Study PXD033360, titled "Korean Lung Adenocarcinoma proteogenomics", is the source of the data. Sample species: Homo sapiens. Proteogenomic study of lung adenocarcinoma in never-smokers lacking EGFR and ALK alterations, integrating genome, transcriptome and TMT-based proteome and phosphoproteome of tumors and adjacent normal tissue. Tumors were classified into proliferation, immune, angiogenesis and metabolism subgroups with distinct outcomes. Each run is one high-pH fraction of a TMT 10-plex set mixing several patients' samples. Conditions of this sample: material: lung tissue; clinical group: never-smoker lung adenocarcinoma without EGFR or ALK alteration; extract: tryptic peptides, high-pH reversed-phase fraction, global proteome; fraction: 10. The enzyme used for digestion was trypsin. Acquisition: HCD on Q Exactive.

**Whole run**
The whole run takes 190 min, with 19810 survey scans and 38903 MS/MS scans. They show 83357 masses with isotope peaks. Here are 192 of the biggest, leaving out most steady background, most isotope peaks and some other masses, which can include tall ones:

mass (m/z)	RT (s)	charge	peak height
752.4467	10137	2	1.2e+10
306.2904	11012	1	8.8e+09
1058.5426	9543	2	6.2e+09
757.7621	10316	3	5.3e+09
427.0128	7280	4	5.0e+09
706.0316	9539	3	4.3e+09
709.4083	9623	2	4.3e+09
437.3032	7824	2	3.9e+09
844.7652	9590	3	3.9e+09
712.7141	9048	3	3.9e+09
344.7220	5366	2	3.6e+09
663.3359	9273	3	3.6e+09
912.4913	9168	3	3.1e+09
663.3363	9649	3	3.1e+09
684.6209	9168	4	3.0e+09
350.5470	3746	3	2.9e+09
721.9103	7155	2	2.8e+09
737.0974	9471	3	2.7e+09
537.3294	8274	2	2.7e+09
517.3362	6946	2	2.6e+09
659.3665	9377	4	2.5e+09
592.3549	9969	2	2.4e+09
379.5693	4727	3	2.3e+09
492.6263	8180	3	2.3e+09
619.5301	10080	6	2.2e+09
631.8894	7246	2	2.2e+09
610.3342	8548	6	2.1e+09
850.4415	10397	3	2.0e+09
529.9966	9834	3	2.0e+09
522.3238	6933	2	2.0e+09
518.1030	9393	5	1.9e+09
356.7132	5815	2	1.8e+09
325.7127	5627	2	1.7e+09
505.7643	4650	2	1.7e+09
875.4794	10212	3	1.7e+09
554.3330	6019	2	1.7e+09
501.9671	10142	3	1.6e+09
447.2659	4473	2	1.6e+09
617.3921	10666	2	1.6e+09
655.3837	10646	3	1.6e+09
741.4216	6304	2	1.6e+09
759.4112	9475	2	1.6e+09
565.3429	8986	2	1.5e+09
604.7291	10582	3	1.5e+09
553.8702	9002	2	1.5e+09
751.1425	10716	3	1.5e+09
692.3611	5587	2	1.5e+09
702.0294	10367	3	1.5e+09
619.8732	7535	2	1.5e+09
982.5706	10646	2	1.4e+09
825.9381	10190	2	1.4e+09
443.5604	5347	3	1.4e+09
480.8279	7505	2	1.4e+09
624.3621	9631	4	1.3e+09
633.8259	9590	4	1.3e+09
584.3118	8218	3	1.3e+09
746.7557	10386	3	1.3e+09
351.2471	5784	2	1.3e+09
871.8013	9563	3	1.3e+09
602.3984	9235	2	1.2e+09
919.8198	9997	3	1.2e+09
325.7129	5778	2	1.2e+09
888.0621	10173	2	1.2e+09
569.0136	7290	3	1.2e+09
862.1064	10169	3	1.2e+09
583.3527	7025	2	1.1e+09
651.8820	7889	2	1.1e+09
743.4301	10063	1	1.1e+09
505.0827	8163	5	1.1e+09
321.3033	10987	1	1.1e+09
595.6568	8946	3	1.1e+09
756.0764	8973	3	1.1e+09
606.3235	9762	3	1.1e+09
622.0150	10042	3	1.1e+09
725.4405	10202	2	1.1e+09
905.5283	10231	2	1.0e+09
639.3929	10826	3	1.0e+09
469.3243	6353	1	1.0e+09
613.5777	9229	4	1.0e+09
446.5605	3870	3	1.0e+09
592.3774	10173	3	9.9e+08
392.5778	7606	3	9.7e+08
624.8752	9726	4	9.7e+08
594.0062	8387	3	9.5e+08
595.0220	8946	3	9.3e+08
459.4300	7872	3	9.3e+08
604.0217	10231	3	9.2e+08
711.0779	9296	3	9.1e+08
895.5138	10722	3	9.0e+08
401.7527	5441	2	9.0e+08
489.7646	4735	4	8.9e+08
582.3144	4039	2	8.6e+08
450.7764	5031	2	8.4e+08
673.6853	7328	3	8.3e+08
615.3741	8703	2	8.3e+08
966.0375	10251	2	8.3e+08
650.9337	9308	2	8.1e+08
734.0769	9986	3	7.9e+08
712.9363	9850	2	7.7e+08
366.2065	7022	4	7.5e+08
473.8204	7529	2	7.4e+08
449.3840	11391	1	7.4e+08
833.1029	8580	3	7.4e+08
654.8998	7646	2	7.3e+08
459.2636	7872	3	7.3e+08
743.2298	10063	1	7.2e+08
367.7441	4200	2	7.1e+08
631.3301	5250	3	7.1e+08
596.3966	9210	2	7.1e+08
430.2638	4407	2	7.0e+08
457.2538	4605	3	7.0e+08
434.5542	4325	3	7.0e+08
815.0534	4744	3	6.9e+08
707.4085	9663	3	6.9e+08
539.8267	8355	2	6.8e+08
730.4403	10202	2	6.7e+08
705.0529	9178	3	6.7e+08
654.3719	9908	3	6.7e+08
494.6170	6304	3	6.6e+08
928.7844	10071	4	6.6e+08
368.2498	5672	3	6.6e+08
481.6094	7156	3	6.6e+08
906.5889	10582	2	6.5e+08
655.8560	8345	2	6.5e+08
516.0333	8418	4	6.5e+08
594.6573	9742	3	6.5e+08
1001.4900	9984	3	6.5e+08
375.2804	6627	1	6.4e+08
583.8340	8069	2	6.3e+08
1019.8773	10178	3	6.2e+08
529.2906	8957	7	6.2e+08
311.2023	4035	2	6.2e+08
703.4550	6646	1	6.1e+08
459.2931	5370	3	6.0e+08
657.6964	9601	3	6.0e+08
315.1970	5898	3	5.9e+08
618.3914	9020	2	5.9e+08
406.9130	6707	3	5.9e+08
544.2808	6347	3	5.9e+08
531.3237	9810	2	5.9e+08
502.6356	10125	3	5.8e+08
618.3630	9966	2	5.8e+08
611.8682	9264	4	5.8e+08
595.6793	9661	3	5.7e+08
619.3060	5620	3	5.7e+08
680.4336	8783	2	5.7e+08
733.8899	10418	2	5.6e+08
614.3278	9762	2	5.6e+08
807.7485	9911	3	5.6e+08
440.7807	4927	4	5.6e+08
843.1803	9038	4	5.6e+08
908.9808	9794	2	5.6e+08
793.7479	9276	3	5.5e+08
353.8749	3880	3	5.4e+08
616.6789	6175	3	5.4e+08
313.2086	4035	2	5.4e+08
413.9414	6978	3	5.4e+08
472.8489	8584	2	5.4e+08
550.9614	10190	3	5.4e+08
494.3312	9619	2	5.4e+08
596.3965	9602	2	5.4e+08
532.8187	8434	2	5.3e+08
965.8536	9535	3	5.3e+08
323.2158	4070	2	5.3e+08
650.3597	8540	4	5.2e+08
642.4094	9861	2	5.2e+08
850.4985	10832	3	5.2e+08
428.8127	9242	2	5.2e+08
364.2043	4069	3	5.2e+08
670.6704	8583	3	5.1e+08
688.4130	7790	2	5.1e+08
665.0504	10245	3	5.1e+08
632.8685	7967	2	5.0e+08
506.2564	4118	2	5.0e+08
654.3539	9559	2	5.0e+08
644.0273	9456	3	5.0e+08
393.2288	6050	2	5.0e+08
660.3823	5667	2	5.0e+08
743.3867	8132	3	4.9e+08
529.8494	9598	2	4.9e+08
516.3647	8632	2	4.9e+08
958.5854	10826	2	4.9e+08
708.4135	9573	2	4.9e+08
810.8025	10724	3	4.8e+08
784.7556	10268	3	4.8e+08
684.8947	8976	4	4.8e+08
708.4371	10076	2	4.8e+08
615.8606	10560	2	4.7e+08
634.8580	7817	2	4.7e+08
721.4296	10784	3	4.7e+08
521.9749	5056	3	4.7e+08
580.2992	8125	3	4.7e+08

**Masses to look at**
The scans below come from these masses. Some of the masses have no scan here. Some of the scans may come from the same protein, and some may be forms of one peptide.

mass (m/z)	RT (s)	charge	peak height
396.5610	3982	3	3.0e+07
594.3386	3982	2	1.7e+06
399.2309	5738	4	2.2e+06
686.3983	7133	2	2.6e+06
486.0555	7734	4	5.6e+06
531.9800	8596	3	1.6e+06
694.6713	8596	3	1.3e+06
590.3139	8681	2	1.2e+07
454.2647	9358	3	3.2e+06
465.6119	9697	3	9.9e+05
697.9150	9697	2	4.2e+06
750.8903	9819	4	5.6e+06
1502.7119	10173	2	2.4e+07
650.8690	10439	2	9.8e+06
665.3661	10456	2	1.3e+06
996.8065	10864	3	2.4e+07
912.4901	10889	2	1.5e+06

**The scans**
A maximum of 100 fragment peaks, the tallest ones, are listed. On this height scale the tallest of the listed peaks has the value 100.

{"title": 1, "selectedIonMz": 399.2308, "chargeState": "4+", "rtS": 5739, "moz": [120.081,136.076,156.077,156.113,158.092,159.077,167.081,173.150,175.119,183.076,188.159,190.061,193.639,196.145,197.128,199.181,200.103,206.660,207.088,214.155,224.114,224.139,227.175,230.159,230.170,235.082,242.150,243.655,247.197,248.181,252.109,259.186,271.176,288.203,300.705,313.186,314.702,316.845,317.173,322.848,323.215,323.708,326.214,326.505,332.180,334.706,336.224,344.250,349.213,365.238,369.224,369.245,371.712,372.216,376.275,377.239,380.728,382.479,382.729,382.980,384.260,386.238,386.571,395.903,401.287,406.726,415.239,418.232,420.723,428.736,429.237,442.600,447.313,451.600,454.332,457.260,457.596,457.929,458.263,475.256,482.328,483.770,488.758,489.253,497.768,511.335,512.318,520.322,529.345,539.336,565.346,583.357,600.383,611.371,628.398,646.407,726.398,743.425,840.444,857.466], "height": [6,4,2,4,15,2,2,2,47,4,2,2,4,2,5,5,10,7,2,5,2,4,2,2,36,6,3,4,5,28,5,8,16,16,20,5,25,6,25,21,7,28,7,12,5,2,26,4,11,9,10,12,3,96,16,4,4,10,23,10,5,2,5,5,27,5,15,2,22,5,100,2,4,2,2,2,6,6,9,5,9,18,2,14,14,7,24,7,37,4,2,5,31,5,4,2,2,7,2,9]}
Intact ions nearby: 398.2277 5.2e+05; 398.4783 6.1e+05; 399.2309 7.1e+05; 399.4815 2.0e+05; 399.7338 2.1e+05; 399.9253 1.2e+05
Peptide candidates:
- (tmt)-RLEN(deam)NHAQLLR (0.99)
Assignments:
  158.092 y1-NH3+
  175.119 y1+
  193.639 b1++
  199.181 internal-LL-CO
  200.103 internal-AQ
  214.155 internal-QL-CO
  224.114 internal-NH-CO
  227.175 internal-LL
  230.170 intact tag
  242.150 internal-QL
  252.109 internal-NH
  271.176 y2-NH3+
  288.203 y2+
  313.186 internal-AQL
  314.702 b3++
  332.180 b6+++
  369.224 y6++
  372.216 b4++
  384.260 y3-NH3+
  401.287 y3+
  420.723 b5-NH3++
  429.237 b5++
  482.328 b2-NH3+
  488.758 b6-H2O++
  489.253 b6-NH3++
  497.768 b6++
  511.335 y4-H2O+
  512.318 y4-NH3+
  529.345 y4+
  583.357 y5-NH3+
  600.383 y5+
  611.371 b3-NH3+
  628.398 b3+
  726.398 b4-NH3+
  743.425 b4+
  840.444 b5-NH3+
  857.466 b5+

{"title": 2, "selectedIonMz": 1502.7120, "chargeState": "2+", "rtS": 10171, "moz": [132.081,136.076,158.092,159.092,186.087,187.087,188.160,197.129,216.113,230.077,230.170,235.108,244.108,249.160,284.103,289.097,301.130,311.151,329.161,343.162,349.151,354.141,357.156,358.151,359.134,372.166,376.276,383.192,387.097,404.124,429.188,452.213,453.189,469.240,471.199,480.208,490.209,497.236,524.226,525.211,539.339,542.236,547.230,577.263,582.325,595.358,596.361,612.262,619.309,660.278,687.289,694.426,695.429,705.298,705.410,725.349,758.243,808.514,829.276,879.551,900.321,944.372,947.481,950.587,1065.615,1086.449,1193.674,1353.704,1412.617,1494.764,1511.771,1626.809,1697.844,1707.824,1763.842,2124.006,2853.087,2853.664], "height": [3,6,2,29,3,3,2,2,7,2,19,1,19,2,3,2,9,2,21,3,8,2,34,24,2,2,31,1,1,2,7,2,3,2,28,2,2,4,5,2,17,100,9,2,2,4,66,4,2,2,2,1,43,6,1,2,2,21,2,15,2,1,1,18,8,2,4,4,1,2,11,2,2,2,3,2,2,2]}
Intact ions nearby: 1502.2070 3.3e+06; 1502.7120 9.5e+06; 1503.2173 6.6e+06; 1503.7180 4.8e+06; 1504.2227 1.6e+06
Peptide candidates:
- (ac)-AGWNAYIDNLM(ox)ADGTC(cam)QDAAIVGYK(tmt) (0.90)
Assignments:
  136.076 immonium Y
  158.092 internal-NA-CO
  159.092 immonium W
  186.087 internal-NA
  216.113 internal-GW-CO
  230.077 internal-DN
  230.170 intact tag
  235.108 internal-AY
  244.108 internal-GW
  289.097 internal-C(cam)Q
  301.130 internal-WN
  329.161 a3+
  343.162 internal-IDN
  349.151 internal-NAY
  357.156 b3+
  358.151 internal-GWN
  372.166 internal-WNA
  376.276 y1+
  404.124 internal-C(cam)QD
  429.188 internal-GWNA
  453.189 b4-H2O+
  471.199 b4+
  524.226 b5-H2O+
  525.211 b5-NH3+
  539.339 y2+
  542.236 b5+
  596.361 y3+
  687.289 b6-H2O+
  695.429 y4+
  705.298 b6+
  808.514 y5+
  879.551 y6+
  950.587 y7+
  1065.615 y8+
  1193.674 y9+
  1353.704 y10+
  1511.771 y12+
  1626.809 y13+
  1697.844 y14+

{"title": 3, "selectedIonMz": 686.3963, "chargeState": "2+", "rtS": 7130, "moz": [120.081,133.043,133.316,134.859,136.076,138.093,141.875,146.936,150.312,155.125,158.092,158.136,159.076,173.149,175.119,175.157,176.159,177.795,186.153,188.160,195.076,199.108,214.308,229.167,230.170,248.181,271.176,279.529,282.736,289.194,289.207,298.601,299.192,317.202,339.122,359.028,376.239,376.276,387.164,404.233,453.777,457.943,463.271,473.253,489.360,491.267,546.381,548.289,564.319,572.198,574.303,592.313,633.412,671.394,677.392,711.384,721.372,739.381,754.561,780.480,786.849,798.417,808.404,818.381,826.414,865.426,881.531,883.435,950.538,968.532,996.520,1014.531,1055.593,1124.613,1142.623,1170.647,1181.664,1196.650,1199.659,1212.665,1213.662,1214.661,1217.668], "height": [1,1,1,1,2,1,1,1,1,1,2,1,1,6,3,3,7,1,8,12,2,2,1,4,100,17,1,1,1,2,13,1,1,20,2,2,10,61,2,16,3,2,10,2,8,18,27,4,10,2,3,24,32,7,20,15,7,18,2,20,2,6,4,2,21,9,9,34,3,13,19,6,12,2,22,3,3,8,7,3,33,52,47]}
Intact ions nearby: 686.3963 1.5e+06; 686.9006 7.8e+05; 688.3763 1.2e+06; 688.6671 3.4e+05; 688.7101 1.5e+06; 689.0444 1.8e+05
Peptide candidates:
- (tmt)-SSSTFSGIK(tmt) (0.99)
Assignments:
  120.081 immonium F
  230.170 intact tag
  289.207 a1+
  317.202 b1+
  376.239 a2+
  376.276 y1+
  404.233 b2+
  463.271 a3+
  473.253 b3-H2O+
  489.360 y2+
  491.267 b3+
  546.381 y3+
  564.319 a4+
  574.303 b4-H2O+
  592.313 b4+
  633.412 y4+
  677.392 precursor-H2O++
  711.384 a5+
  721.372 b5-H2O+
  739.381 b5+
  780.480 y5+
  798.417 a6+
  808.404 b6-H2O+
  826.414 b6+
  865.426 b7-H2O+
  881.531 y6+
  883.435 b7+
  996.520 b8+
  1055.593 y8+

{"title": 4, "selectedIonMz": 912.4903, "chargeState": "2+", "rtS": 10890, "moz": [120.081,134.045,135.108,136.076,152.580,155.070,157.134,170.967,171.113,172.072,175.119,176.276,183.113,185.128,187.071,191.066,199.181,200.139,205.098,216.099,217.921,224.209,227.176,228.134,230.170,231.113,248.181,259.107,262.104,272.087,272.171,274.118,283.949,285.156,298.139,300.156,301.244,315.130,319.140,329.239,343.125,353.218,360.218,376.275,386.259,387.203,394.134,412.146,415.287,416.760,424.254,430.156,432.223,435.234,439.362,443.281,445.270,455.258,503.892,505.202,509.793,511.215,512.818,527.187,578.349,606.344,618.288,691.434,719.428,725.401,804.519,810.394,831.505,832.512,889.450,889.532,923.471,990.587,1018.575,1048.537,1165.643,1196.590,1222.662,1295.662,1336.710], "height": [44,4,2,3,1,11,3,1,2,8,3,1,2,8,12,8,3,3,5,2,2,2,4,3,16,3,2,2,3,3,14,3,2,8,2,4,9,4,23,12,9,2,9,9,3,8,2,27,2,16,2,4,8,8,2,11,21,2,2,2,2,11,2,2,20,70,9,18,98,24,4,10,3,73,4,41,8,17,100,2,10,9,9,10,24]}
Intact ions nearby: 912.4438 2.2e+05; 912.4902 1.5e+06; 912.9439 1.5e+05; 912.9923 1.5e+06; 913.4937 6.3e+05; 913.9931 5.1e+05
Peptide candidates:
- (tmt)-VGGYILGEFGNLIAGD (0.99)
Assignments:
  120.081 immonium F
  134.045 y1+
  136.076 immonium Y
  157.134 internal-IA-CO
  171.113 internal-LG
  172.072 internal-GN
  185.128 internal-IA
  187.071 internal-GE
  191.066 y2+
  199.181 internal-IL-CO
  200.139 internal-NL-CO
  205.098 internal-FG
  227.176 internal-IL
  228.134 internal-NL
  230.170 intact tag
  262.104 y3+
  285.156 internal-GNL
  300.156 internal-LGE
  301.244 a1+
  319.140 internal-FGN
  329.239 b1+
  386.259 b2+
  415.287 a3+
  432.223 internal-FGNL
  443.281 b3+
  578.349 a4+
  606.344 b4+
  691.434 a5+
  719.428 b5+
  804.519 a6+
  832.512 b6+
  889.532 b7+
  990.587 a8+
  1018.575 b8+
  1165.643 b9+
  1222.662 b10+
  1336.710 b11+

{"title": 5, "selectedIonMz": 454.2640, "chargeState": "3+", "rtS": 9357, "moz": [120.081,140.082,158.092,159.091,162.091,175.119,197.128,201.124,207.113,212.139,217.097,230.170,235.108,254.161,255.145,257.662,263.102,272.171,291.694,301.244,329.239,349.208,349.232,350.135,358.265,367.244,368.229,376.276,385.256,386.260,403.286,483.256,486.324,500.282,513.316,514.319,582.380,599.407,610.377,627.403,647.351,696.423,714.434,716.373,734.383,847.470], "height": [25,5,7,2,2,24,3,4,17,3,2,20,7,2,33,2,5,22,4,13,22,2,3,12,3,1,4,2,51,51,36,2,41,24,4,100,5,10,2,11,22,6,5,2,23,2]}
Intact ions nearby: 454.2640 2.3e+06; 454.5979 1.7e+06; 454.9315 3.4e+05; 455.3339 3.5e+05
Peptide candidates:
- (tmt)-VGQISFDLPR (0.99)
Assignments:
  120.081 immonium F
  158.092 y1-NH3+
  175.119 y1+
  201.124 internal-IS
  207.113 internal-SF-CO
  217.097 internal-SF-H2O
  230.170 intact tag
  235.108 internal-SF
  254.161 y2-H2O+
  255.145 y2-NH3+
  263.102 internal-FD
  272.171 y2+
  301.244 a1+
  329.239 b1+
  350.135 internal-SFD
  358.265 a2+
  367.244 y3-H2O+
  368.229 y3-NH3+
  385.256 y3+
  386.260 b2+
  483.256 y4-NH3+
  486.324 a3+
  500.282 y4+
  514.319 b3+
  599.407 a4+
  610.377 b4-NH3+
  627.403 b4+
  647.351 y5+
  696.423 b5-H2O+
  714.434 b5+
  716.373 y6-H2O+
  734.383 y6+
  847.470 y7+

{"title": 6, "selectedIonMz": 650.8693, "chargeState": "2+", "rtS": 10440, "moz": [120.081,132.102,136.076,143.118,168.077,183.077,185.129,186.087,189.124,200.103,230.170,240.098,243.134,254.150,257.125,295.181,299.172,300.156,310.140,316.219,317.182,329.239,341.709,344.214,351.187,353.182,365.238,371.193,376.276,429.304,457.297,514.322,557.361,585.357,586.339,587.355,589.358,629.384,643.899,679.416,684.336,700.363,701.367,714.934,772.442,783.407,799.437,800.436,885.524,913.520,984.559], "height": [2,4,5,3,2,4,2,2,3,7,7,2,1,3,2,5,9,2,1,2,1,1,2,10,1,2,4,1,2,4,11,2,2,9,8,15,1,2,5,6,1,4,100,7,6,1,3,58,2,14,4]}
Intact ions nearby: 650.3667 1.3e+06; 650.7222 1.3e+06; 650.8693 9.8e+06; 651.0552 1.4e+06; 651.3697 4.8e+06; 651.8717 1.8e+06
Peptide candidates:
- (tmt)-NIEDVIAQGI (0.99)
Assignments:
  132.102 y1+
  185.129 internal-IA
  186.087 internal-QG
  189.124 y2+
  200.103 internal-AQ
  230.170 intact tag
  243.134 internal-IE
  257.125 internal-AQG
  299.172 y3-H2O+
  300.156 y3-NH3+
  316.219 a1+
  317.182 y3+
  344.214 b1+
  371.193 y4-NH3+
  429.304 a2+
  457.297 b2+
  586.339 b3+
  684.336 b4-NH3+
  701.367 b4+
  772.442 a5+
  783.407 b5-NH3+
  800.436 b5+
  885.524 a6+
  913.520 b6+
  984.559 b7+

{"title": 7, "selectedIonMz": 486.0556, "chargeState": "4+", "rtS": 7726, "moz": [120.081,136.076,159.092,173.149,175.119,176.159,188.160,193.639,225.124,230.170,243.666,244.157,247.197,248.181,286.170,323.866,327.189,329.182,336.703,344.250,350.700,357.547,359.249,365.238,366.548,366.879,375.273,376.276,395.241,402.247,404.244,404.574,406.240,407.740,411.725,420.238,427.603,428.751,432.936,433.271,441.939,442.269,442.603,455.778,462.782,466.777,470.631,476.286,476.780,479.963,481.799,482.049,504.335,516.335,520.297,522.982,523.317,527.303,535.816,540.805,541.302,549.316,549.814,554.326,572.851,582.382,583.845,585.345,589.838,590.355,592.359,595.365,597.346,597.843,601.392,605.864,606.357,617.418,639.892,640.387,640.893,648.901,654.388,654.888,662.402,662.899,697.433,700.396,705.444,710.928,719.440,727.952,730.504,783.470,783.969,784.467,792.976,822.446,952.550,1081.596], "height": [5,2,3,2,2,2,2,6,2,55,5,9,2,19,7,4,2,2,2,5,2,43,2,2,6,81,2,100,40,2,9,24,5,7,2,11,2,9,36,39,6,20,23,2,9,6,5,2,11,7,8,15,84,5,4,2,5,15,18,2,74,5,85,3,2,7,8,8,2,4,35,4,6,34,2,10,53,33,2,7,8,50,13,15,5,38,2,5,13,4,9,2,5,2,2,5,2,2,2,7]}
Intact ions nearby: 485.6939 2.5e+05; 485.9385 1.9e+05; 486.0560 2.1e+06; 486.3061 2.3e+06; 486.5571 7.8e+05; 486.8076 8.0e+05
Peptide candidates:
- (tmt)-RANERLELLLQK(tmt) (0.99)
Assignments:
  193.639 b1++
  230.170 intact tag
  244.157 y2-NH3++
  286.170 b5+++
  323.866 b6+++
  350.700 b4++
  359.249 y1-NH3+
  366.879 b7+++
  376.276 y1+
  404.574 b8+++
  420.238 b5-NH3++
  428.751 b5++
  442.269 b9+++
  442.603 b9+++ 13C
  476.286 b6-H2O++
  476.780 b6-NH3++
  479.963 b10+++
  481.799 precursor-NH3++++
  482.049 precursor-NH3++++ 13C
  504.335 y2+
  540.805 b7-H2O++
  541.302 b7-NH3++
  549.814 b7++
  554.326 b3-NH3+
  597.346 b8-H2O++
  597.843 b8-NH3++
  606.357 b8++
  617.418 y3+
  654.388 b9-NH3++
  654.888 b9-NH3++ 13C
  662.899 b9++
  700.396 b4+
  710.928 b10-NH3++
  719.440 b10++
  730.504 y4+
  783.470 b11++
  783.969 b11++ 13C
  952.550 b6-NH3+
  1081.596 b7-NH3+

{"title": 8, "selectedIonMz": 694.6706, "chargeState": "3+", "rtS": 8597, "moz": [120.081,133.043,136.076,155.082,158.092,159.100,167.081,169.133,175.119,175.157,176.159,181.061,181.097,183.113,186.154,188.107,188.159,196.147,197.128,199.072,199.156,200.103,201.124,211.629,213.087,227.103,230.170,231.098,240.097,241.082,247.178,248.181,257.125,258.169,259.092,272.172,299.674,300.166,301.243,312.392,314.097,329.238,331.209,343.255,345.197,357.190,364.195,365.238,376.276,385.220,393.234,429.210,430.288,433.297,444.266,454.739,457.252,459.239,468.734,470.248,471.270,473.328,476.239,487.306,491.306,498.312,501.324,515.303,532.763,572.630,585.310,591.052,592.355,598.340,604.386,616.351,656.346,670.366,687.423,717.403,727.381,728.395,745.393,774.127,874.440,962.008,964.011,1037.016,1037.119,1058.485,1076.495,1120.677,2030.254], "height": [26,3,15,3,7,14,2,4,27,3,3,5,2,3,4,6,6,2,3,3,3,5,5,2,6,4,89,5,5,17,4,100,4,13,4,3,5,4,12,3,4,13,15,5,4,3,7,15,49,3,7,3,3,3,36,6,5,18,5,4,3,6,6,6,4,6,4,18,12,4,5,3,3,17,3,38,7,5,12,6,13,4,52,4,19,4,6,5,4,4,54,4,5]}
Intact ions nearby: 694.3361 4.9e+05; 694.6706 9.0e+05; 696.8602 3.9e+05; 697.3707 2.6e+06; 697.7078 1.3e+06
Peptide candidates: no confident match

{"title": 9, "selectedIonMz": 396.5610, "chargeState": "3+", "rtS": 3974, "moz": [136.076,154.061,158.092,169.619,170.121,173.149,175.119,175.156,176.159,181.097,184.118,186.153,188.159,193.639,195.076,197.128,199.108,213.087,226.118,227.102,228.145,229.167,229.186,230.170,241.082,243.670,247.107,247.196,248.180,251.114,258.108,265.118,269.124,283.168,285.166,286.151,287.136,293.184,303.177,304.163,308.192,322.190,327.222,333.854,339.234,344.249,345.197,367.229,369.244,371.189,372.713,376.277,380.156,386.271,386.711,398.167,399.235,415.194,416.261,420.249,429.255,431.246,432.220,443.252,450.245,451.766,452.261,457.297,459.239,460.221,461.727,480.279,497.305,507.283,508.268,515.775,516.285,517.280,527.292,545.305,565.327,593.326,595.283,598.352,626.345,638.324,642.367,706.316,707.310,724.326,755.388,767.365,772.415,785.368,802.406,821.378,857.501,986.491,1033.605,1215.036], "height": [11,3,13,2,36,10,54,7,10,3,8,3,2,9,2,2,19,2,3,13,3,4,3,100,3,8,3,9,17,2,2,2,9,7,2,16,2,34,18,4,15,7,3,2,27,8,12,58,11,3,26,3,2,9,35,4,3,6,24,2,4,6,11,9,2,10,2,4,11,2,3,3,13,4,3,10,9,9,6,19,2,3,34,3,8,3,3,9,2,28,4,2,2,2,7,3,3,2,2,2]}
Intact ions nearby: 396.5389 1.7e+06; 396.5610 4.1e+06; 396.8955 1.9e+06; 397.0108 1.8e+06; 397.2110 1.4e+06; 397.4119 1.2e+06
Peptide candidates:
- (tmt)-RQEELQR (0.98)
Assignments:
  158.092 y1-NH3+
  175.119 y1+
  193.639 b1++
  230.170 intact tag
  285.166 y2-H2O+
  286.151 y2-NH3+
  303.177 y2+
  322.190 b3++
  386.271 b1+
  386.711 b4++
  399.235 y3-NH3+
  416.261 y3+
  443.252 b5++
  497.305 b2-NH3+
  507.283 b6++
  527.292 y4-H2O+
  545.305 y4+
  626.345 b3-NH3+
  755.388 b4-NH3+
  772.415 b4+
  802.406 y6+

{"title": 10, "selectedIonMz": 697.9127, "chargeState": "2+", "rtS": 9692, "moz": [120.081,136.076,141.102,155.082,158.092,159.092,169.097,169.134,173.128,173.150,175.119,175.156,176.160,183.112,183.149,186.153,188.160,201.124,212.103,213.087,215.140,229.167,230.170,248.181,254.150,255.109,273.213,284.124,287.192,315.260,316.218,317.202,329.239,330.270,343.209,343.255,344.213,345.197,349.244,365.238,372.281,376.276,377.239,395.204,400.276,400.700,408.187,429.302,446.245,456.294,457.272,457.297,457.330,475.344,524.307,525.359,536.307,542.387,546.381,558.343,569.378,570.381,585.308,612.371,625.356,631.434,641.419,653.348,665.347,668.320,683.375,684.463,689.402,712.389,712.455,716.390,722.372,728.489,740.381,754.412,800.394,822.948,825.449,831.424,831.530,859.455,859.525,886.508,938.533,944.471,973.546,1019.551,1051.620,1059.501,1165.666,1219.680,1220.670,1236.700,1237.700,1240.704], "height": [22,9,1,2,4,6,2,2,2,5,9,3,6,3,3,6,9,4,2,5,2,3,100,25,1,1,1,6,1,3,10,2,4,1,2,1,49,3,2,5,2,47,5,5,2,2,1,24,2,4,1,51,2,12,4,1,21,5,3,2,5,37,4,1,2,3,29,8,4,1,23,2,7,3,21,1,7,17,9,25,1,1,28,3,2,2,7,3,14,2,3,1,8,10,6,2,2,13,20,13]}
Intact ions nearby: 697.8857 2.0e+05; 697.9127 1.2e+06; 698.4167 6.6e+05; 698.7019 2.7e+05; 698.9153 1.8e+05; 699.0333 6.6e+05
Peptide candidates:
- (tmt)-NLLAAFC(cam)K(tmt) (0.99)
Assignments:
  120.081 immonium F
  230.170 intact tag
  316.218 a1+
  344.213 b1+
  376.276 y1+
  429.302 a2+
  457.297 b2+
  536.307 y2+
  542.387 a3+
  570.381 b3+
  641.419 b4+
  683.375 y3+
  684.463 a5+
  689.402 precursor-NH3++
  712.455 b5+
  754.412 y4+
  825.449 y5+
  831.530 a6+
  859.525 b6+
  938.533 y6+
  1019.551 b7+
  1051.620 y7+

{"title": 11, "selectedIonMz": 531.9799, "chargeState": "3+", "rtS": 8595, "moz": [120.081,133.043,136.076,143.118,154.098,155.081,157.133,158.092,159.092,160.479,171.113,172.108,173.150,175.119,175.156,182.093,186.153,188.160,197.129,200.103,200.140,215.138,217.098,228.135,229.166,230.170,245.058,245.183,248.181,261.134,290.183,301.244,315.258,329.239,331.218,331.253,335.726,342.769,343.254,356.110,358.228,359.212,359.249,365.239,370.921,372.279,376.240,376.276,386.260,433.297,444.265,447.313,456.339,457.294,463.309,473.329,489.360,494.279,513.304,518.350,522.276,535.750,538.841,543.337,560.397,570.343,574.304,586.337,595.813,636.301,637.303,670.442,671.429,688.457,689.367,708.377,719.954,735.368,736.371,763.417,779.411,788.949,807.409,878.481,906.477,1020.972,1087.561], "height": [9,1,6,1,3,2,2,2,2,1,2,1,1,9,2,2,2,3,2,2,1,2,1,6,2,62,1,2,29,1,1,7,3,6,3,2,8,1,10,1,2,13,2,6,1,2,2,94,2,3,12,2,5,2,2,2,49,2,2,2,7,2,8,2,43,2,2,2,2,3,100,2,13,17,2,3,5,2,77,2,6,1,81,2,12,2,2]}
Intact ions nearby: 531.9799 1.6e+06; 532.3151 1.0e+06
Peptide candidates:
- (tmt)-EYDVAVQAIK(tmt) (0.99)
Assignments:
  136.076 immonium Y
  143.118 internal-VA-CO
  171.113 internal-VA
  172.108 internal-QA-CO
  200.103 internal-QA
  200.140 internal-VQ-CO
  228.135 internal-VQ
  230.170 intact tag
  245.183 y2++
  331.218 a1+
  359.212 b1+
  359.249 y1-NH3+
  376.276 y1+
  489.360 y2+
  494.279 a2+
  522.276 b2+
  560.397 y3+
  637.303 b3+
  670.442 y4-H2O+
  671.429 y4-NH3+
  688.457 y4+
  708.377 a4+
  736.371 b4+
  779.411 a5+
  807.409 b5+
  878.481 a6+
  906.477 b6+
  1087.561 b8-H2O+

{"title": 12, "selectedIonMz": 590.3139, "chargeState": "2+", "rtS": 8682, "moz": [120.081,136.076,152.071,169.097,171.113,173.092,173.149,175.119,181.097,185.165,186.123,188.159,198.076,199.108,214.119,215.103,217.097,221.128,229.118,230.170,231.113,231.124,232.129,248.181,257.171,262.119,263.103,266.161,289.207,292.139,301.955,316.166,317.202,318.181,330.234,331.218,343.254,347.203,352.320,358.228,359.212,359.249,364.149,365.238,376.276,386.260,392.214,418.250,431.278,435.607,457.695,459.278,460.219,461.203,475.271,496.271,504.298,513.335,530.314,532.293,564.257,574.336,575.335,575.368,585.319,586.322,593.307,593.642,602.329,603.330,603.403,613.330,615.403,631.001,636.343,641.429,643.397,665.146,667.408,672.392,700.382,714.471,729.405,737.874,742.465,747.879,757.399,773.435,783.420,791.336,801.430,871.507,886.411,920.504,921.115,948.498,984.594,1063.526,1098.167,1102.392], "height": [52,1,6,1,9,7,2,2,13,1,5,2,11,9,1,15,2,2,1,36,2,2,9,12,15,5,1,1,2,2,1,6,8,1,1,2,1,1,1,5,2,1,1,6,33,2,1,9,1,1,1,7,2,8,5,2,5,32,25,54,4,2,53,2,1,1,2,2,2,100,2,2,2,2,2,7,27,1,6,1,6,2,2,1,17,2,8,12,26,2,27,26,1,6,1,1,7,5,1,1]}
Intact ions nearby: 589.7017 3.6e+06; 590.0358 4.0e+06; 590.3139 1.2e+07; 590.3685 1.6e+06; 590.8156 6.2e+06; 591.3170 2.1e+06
Peptide candidates:
- (tmt)-STGGAPTFNV (0.99)
Assignments:
  120.081 immonium F
  214.119 y2-H2O+
  215.103 y2-NH3+
  230.170 intact tag
  232.129 y2+
  289.207 a1+
  317.202 b1+
  418.250 b2+
  460.219 internal-PTFN
  475.271 b3+
  504.298 a4+
  532.293 b4+
  575.335 a5+
  585.319 b5-H2O+
  603.330 b5+
  672.392 a6+
  700.382 b6+
  773.435 a7+
  783.420 b7-H2O+
  801.430 b7+
  920.504 a8+
  948.498 b8+

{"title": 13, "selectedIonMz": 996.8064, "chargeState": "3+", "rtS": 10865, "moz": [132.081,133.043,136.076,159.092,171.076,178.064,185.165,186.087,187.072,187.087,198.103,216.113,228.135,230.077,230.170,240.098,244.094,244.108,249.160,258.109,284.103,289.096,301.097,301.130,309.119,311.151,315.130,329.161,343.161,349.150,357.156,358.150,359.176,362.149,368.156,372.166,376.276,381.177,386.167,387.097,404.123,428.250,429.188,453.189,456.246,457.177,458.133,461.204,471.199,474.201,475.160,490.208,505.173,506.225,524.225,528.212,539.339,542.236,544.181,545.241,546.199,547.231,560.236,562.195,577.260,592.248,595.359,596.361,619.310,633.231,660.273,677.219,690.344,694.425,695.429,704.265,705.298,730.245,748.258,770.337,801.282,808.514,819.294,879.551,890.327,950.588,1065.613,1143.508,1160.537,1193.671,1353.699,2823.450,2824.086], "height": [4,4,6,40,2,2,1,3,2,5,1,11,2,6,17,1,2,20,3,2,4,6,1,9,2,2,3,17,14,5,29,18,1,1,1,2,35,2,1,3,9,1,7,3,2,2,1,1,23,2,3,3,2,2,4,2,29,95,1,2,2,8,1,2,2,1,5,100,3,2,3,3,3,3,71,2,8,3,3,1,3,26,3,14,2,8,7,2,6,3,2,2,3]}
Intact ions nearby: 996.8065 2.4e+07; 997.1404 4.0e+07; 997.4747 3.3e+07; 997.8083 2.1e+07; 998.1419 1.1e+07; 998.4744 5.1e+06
Relative to scan 2, this peptide measures about 16.01 Da lighter. Recurring here: that scan's y3+, y4+, y5+, y6+, y7+, y8+, y9+ and y10+.
Peptide candidates:
- (ac)-AGWNAYIDNLMADGTC(cam)QDAAIVGYK(tmt) (0.99)
Assignments:
  133.043 immonium C(cam)
  136.076 immonium Y
  159.092 immonium W
  171.076 b2+
  186.087 internal-NA
  187.072 internal-AD
  216.113 internal-GW-CO
  228.135 internal-NL
  230.077 internal-DN
  230.170 intact tag
  244.094 internal-QD
  244.108 internal-GW
  258.109 internal-DAA
  289.096 internal-C(cam)Q
  301.130 internal-WN
  315.130 internal-QDA
  329.161 a3+
  343.161 internal-IDN
  349.150 internal-NAY
  357.156 b3+
  358.150 internal-GWN
  359.176 internal-NLM
  372.166 internal-WNA
  376.276 y1+
  386.167 internal-QDAA
  404.123 internal-C(cam)QD
  429.188 internal-GWNA
  453.189 b4-H2O+
  456.246 internal-IDNL
  471.199 b4+
  474.201 internal-DNLM
  475.160 internal-C(cam)QDA
  505.173 internal-TC(cam)QD
  506.225 internal-YIDN
  524.225 b5-H2O+
  539.339 y2+
  542.236 b5+
  596.361 y3+
  695.429 y4+
  705.298 b6+
  808.514 y5+
  879.551 y6+
  950.588 y7+
  1065.613 y8+
  1143.508 b10-NH3+
  1160.537 b10+
  1193.671 y9+
  1353.699 y10+

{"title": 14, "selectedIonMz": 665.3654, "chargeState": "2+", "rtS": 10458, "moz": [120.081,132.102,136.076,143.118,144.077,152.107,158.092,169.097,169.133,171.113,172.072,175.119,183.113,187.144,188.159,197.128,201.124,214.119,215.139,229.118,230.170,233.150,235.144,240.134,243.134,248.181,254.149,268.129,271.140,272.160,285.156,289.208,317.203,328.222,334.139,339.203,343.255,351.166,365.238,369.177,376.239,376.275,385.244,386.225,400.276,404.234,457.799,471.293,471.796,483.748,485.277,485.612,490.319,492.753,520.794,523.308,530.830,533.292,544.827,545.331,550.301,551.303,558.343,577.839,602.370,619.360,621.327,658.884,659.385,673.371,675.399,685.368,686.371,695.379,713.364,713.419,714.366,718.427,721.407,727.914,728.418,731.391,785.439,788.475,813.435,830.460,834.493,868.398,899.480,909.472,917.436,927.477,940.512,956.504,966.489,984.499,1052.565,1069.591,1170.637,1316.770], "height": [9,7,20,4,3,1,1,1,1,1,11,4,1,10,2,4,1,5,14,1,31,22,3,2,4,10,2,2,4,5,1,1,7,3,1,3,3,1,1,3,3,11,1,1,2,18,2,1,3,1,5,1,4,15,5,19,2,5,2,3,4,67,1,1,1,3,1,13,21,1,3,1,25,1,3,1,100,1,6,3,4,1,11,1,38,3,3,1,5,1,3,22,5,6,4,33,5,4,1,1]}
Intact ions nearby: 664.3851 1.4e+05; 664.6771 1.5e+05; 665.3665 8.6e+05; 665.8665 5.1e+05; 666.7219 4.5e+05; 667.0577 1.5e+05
Peptide candidates:
- (tmt)-SSFYVNGLTL (0.99)
Assignments:
  120.081 immonium F
  132.102 y1+
  136.076 immonium Y
  143.118 internal-GL-CO
  144.077 internal-NG-CO
  171.113 internal-GL
  172.072 internal-NG
  214.119 internal-VN
  215.139 y2-H2O+
  230.170 intact tag
  233.150 y2+
  254.149 internal-GLT-H2O
  271.140 internal-VNG
  272.160 internal-GLT
  285.156 internal-NGL
  289.208 a1+
  317.203 b1+
  328.222 y3-H2O+
  376.239 a2+
  385.244 y4-H2O+
  386.225 b2-H2O+
  404.234 b2+
  523.308 a3+
  533.292 b3-H2O+
  551.303 b3+
  686.371 a4+
  714.366 b4+
  785.439 a5+
  813.435 b5+
  899.480 a6+
  909.472 b6-H2O+
  927.477 b6+
  956.504 a7+
  966.489 b7-H2O+
  984.499 b7+

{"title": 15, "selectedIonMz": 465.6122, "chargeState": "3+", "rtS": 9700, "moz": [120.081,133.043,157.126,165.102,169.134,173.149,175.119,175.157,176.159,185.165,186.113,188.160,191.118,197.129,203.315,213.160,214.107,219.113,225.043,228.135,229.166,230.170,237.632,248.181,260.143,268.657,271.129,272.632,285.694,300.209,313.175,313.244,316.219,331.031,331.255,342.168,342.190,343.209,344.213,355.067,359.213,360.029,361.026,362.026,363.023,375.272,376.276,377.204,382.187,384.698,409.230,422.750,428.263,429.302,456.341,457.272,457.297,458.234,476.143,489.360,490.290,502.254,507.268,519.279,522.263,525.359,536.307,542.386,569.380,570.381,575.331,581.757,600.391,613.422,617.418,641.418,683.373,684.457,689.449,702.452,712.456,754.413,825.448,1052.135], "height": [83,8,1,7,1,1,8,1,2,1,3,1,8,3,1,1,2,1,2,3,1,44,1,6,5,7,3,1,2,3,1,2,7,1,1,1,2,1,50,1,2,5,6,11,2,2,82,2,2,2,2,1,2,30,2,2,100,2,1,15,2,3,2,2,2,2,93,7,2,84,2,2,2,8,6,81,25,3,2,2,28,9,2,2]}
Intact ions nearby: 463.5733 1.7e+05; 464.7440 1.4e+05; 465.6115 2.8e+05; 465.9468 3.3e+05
Same neutral mass as scan 10, at another charge and at about the same time. Recurring here: that scan's b3+, b4+, b5+, y1+, y2+, y3+, y4+ and y5+.
Peptide candidates:
- (tmt)-NLLAAFC(cam)K(tmt) (0.99)
Assignments:
  120.081 immonium F
  133.043 immonium C(cam)
  191.118 internal-AF-CO
  219.113 internal-AF
  230.170 intact tag
  260.143 y2-NH3++
  268.657 y2++
  316.219 a1+
  342.190 y3++
  344.213 b1+
  376.276 y1+
  429.302 a2+
  457.297 b2+
  519.279 y2-NH3+
  536.307 y2+
  542.386 a3+
  570.381 b3+
  613.422 a4+
  641.418 b4+
  683.373 y3+
  684.457 a5+
  712.456 b5+
  754.413 y4+
  825.448 y5+

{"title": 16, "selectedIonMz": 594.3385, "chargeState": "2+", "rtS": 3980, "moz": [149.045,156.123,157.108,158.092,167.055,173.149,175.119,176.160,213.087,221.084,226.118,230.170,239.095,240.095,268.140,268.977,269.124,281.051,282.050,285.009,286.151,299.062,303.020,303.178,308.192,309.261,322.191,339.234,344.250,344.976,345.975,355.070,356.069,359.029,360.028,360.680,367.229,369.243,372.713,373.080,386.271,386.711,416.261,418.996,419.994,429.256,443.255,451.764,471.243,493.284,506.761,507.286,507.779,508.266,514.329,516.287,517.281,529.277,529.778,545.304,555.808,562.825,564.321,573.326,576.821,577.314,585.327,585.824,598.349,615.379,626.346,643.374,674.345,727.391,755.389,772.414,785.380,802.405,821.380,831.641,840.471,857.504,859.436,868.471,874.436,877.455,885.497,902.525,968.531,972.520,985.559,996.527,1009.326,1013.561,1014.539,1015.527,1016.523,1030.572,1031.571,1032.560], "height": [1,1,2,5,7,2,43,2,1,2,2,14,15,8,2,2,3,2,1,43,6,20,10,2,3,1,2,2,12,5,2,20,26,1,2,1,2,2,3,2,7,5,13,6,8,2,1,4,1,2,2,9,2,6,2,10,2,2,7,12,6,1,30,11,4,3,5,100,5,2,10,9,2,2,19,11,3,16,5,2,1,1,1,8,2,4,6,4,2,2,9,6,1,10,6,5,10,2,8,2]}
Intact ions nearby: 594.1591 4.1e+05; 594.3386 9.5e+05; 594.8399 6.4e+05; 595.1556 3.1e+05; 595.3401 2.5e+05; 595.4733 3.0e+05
Same neutral mass as scan 9, in a different charge state and at about the same time. Shared peaks include scan 9's b4++, b5++, b6++, y1+, y2+, y3+, y4+ and y6+.
Peptide candidates:
- (tmt)-RQEELQR (0.99)
Assignments:
  157.108 y1-H2O+
  158.092 y1-NH3+
  175.119 y1+
  230.170 intact tag
  286.151 y2-NH3+
  303.178 y2+
  386.271 b1+
  386.711 b4++
  416.261 y3+
  443.255 b5++
  507.286 b6++
  514.329 b2+
  545.304 y4+
  585.327 precursor-H2O++
  585.824 precursor-NH3++
  615.379 a3+
  626.346 b3-NH3+
  643.374 b3+
  674.345 y5+
  755.389 b4-NH3+
  772.414 b4+
  785.380 y6-NH3+
  802.405 y6+
  857.504 a5+
  868.471 b5-NH3+
  885.497 b5+
  985.559 a6+
  996.527 b6-NH3+
  1013.561 b6+

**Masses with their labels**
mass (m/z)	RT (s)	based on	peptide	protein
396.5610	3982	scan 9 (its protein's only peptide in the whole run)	(tmt)-RQEELQR	HOOK2 (or a close relative) (rests on one peptide)
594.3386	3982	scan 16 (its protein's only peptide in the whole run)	(tmt)-RQEELQR	HOOK2 (or a close relative) (rests on one peptide)
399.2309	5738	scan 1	(tmt)-RLEN(deam)NHAQLLR	CAVIN2
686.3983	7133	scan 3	(tmt)-SSSTFSGIK(tmt)	STAG2
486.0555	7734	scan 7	(tmt)-RANERLELLLQK(tmt)	STAG2 (or a close relative)
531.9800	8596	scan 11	(tmt)-EYDVAVQAIK(tmt)	STAG2
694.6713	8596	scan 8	unassigned	-
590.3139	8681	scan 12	(tmt)-STGGAPTFNV	PFN1
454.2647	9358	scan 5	(tmt)-VGQISFDLPR	AFG3L2
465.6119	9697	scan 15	(tmt)-NLLAAFC(cam)K(tmt)	STAG2
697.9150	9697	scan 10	(tmt)-NLLAAFC(cam)K(tmt)	STAG2
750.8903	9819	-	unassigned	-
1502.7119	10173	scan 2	(ac)-AGWNAYIDNLM(ox)ADGTC(cam)QDAAIVGYK(tmt)	PFN1
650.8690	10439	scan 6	(tmt)-NIEDVIAQGI	RPLP2
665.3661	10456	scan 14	(tmt)-SSFYVNGLTL	PFN1
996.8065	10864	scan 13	(ac)-AGWNAYIDNLMADGTC(cam)QDAAIVGYK(tmt)	PFN1
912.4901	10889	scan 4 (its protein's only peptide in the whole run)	(tmt)-VGGYILGEFGNLIAGD	AP2A2 (or a close relative) (rests on one peptide)

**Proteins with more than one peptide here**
- Scans 2, 12, 13 and 14: 3 peptides of Profilin-1 (PFN1, P07737). These scans cover residues 2-26, 57-66 and 92-101 of its 140 residues.
- Scans 3, 7, 10, 11 and 15: 4 peptides of Cohesin subunit SA-2 (STAG2, Q8N3U4). These scans cover residues 259-270, 383-392, 863-870 and 941-949 of its 1231 residues. 1 of the peptides could also come from a close relative.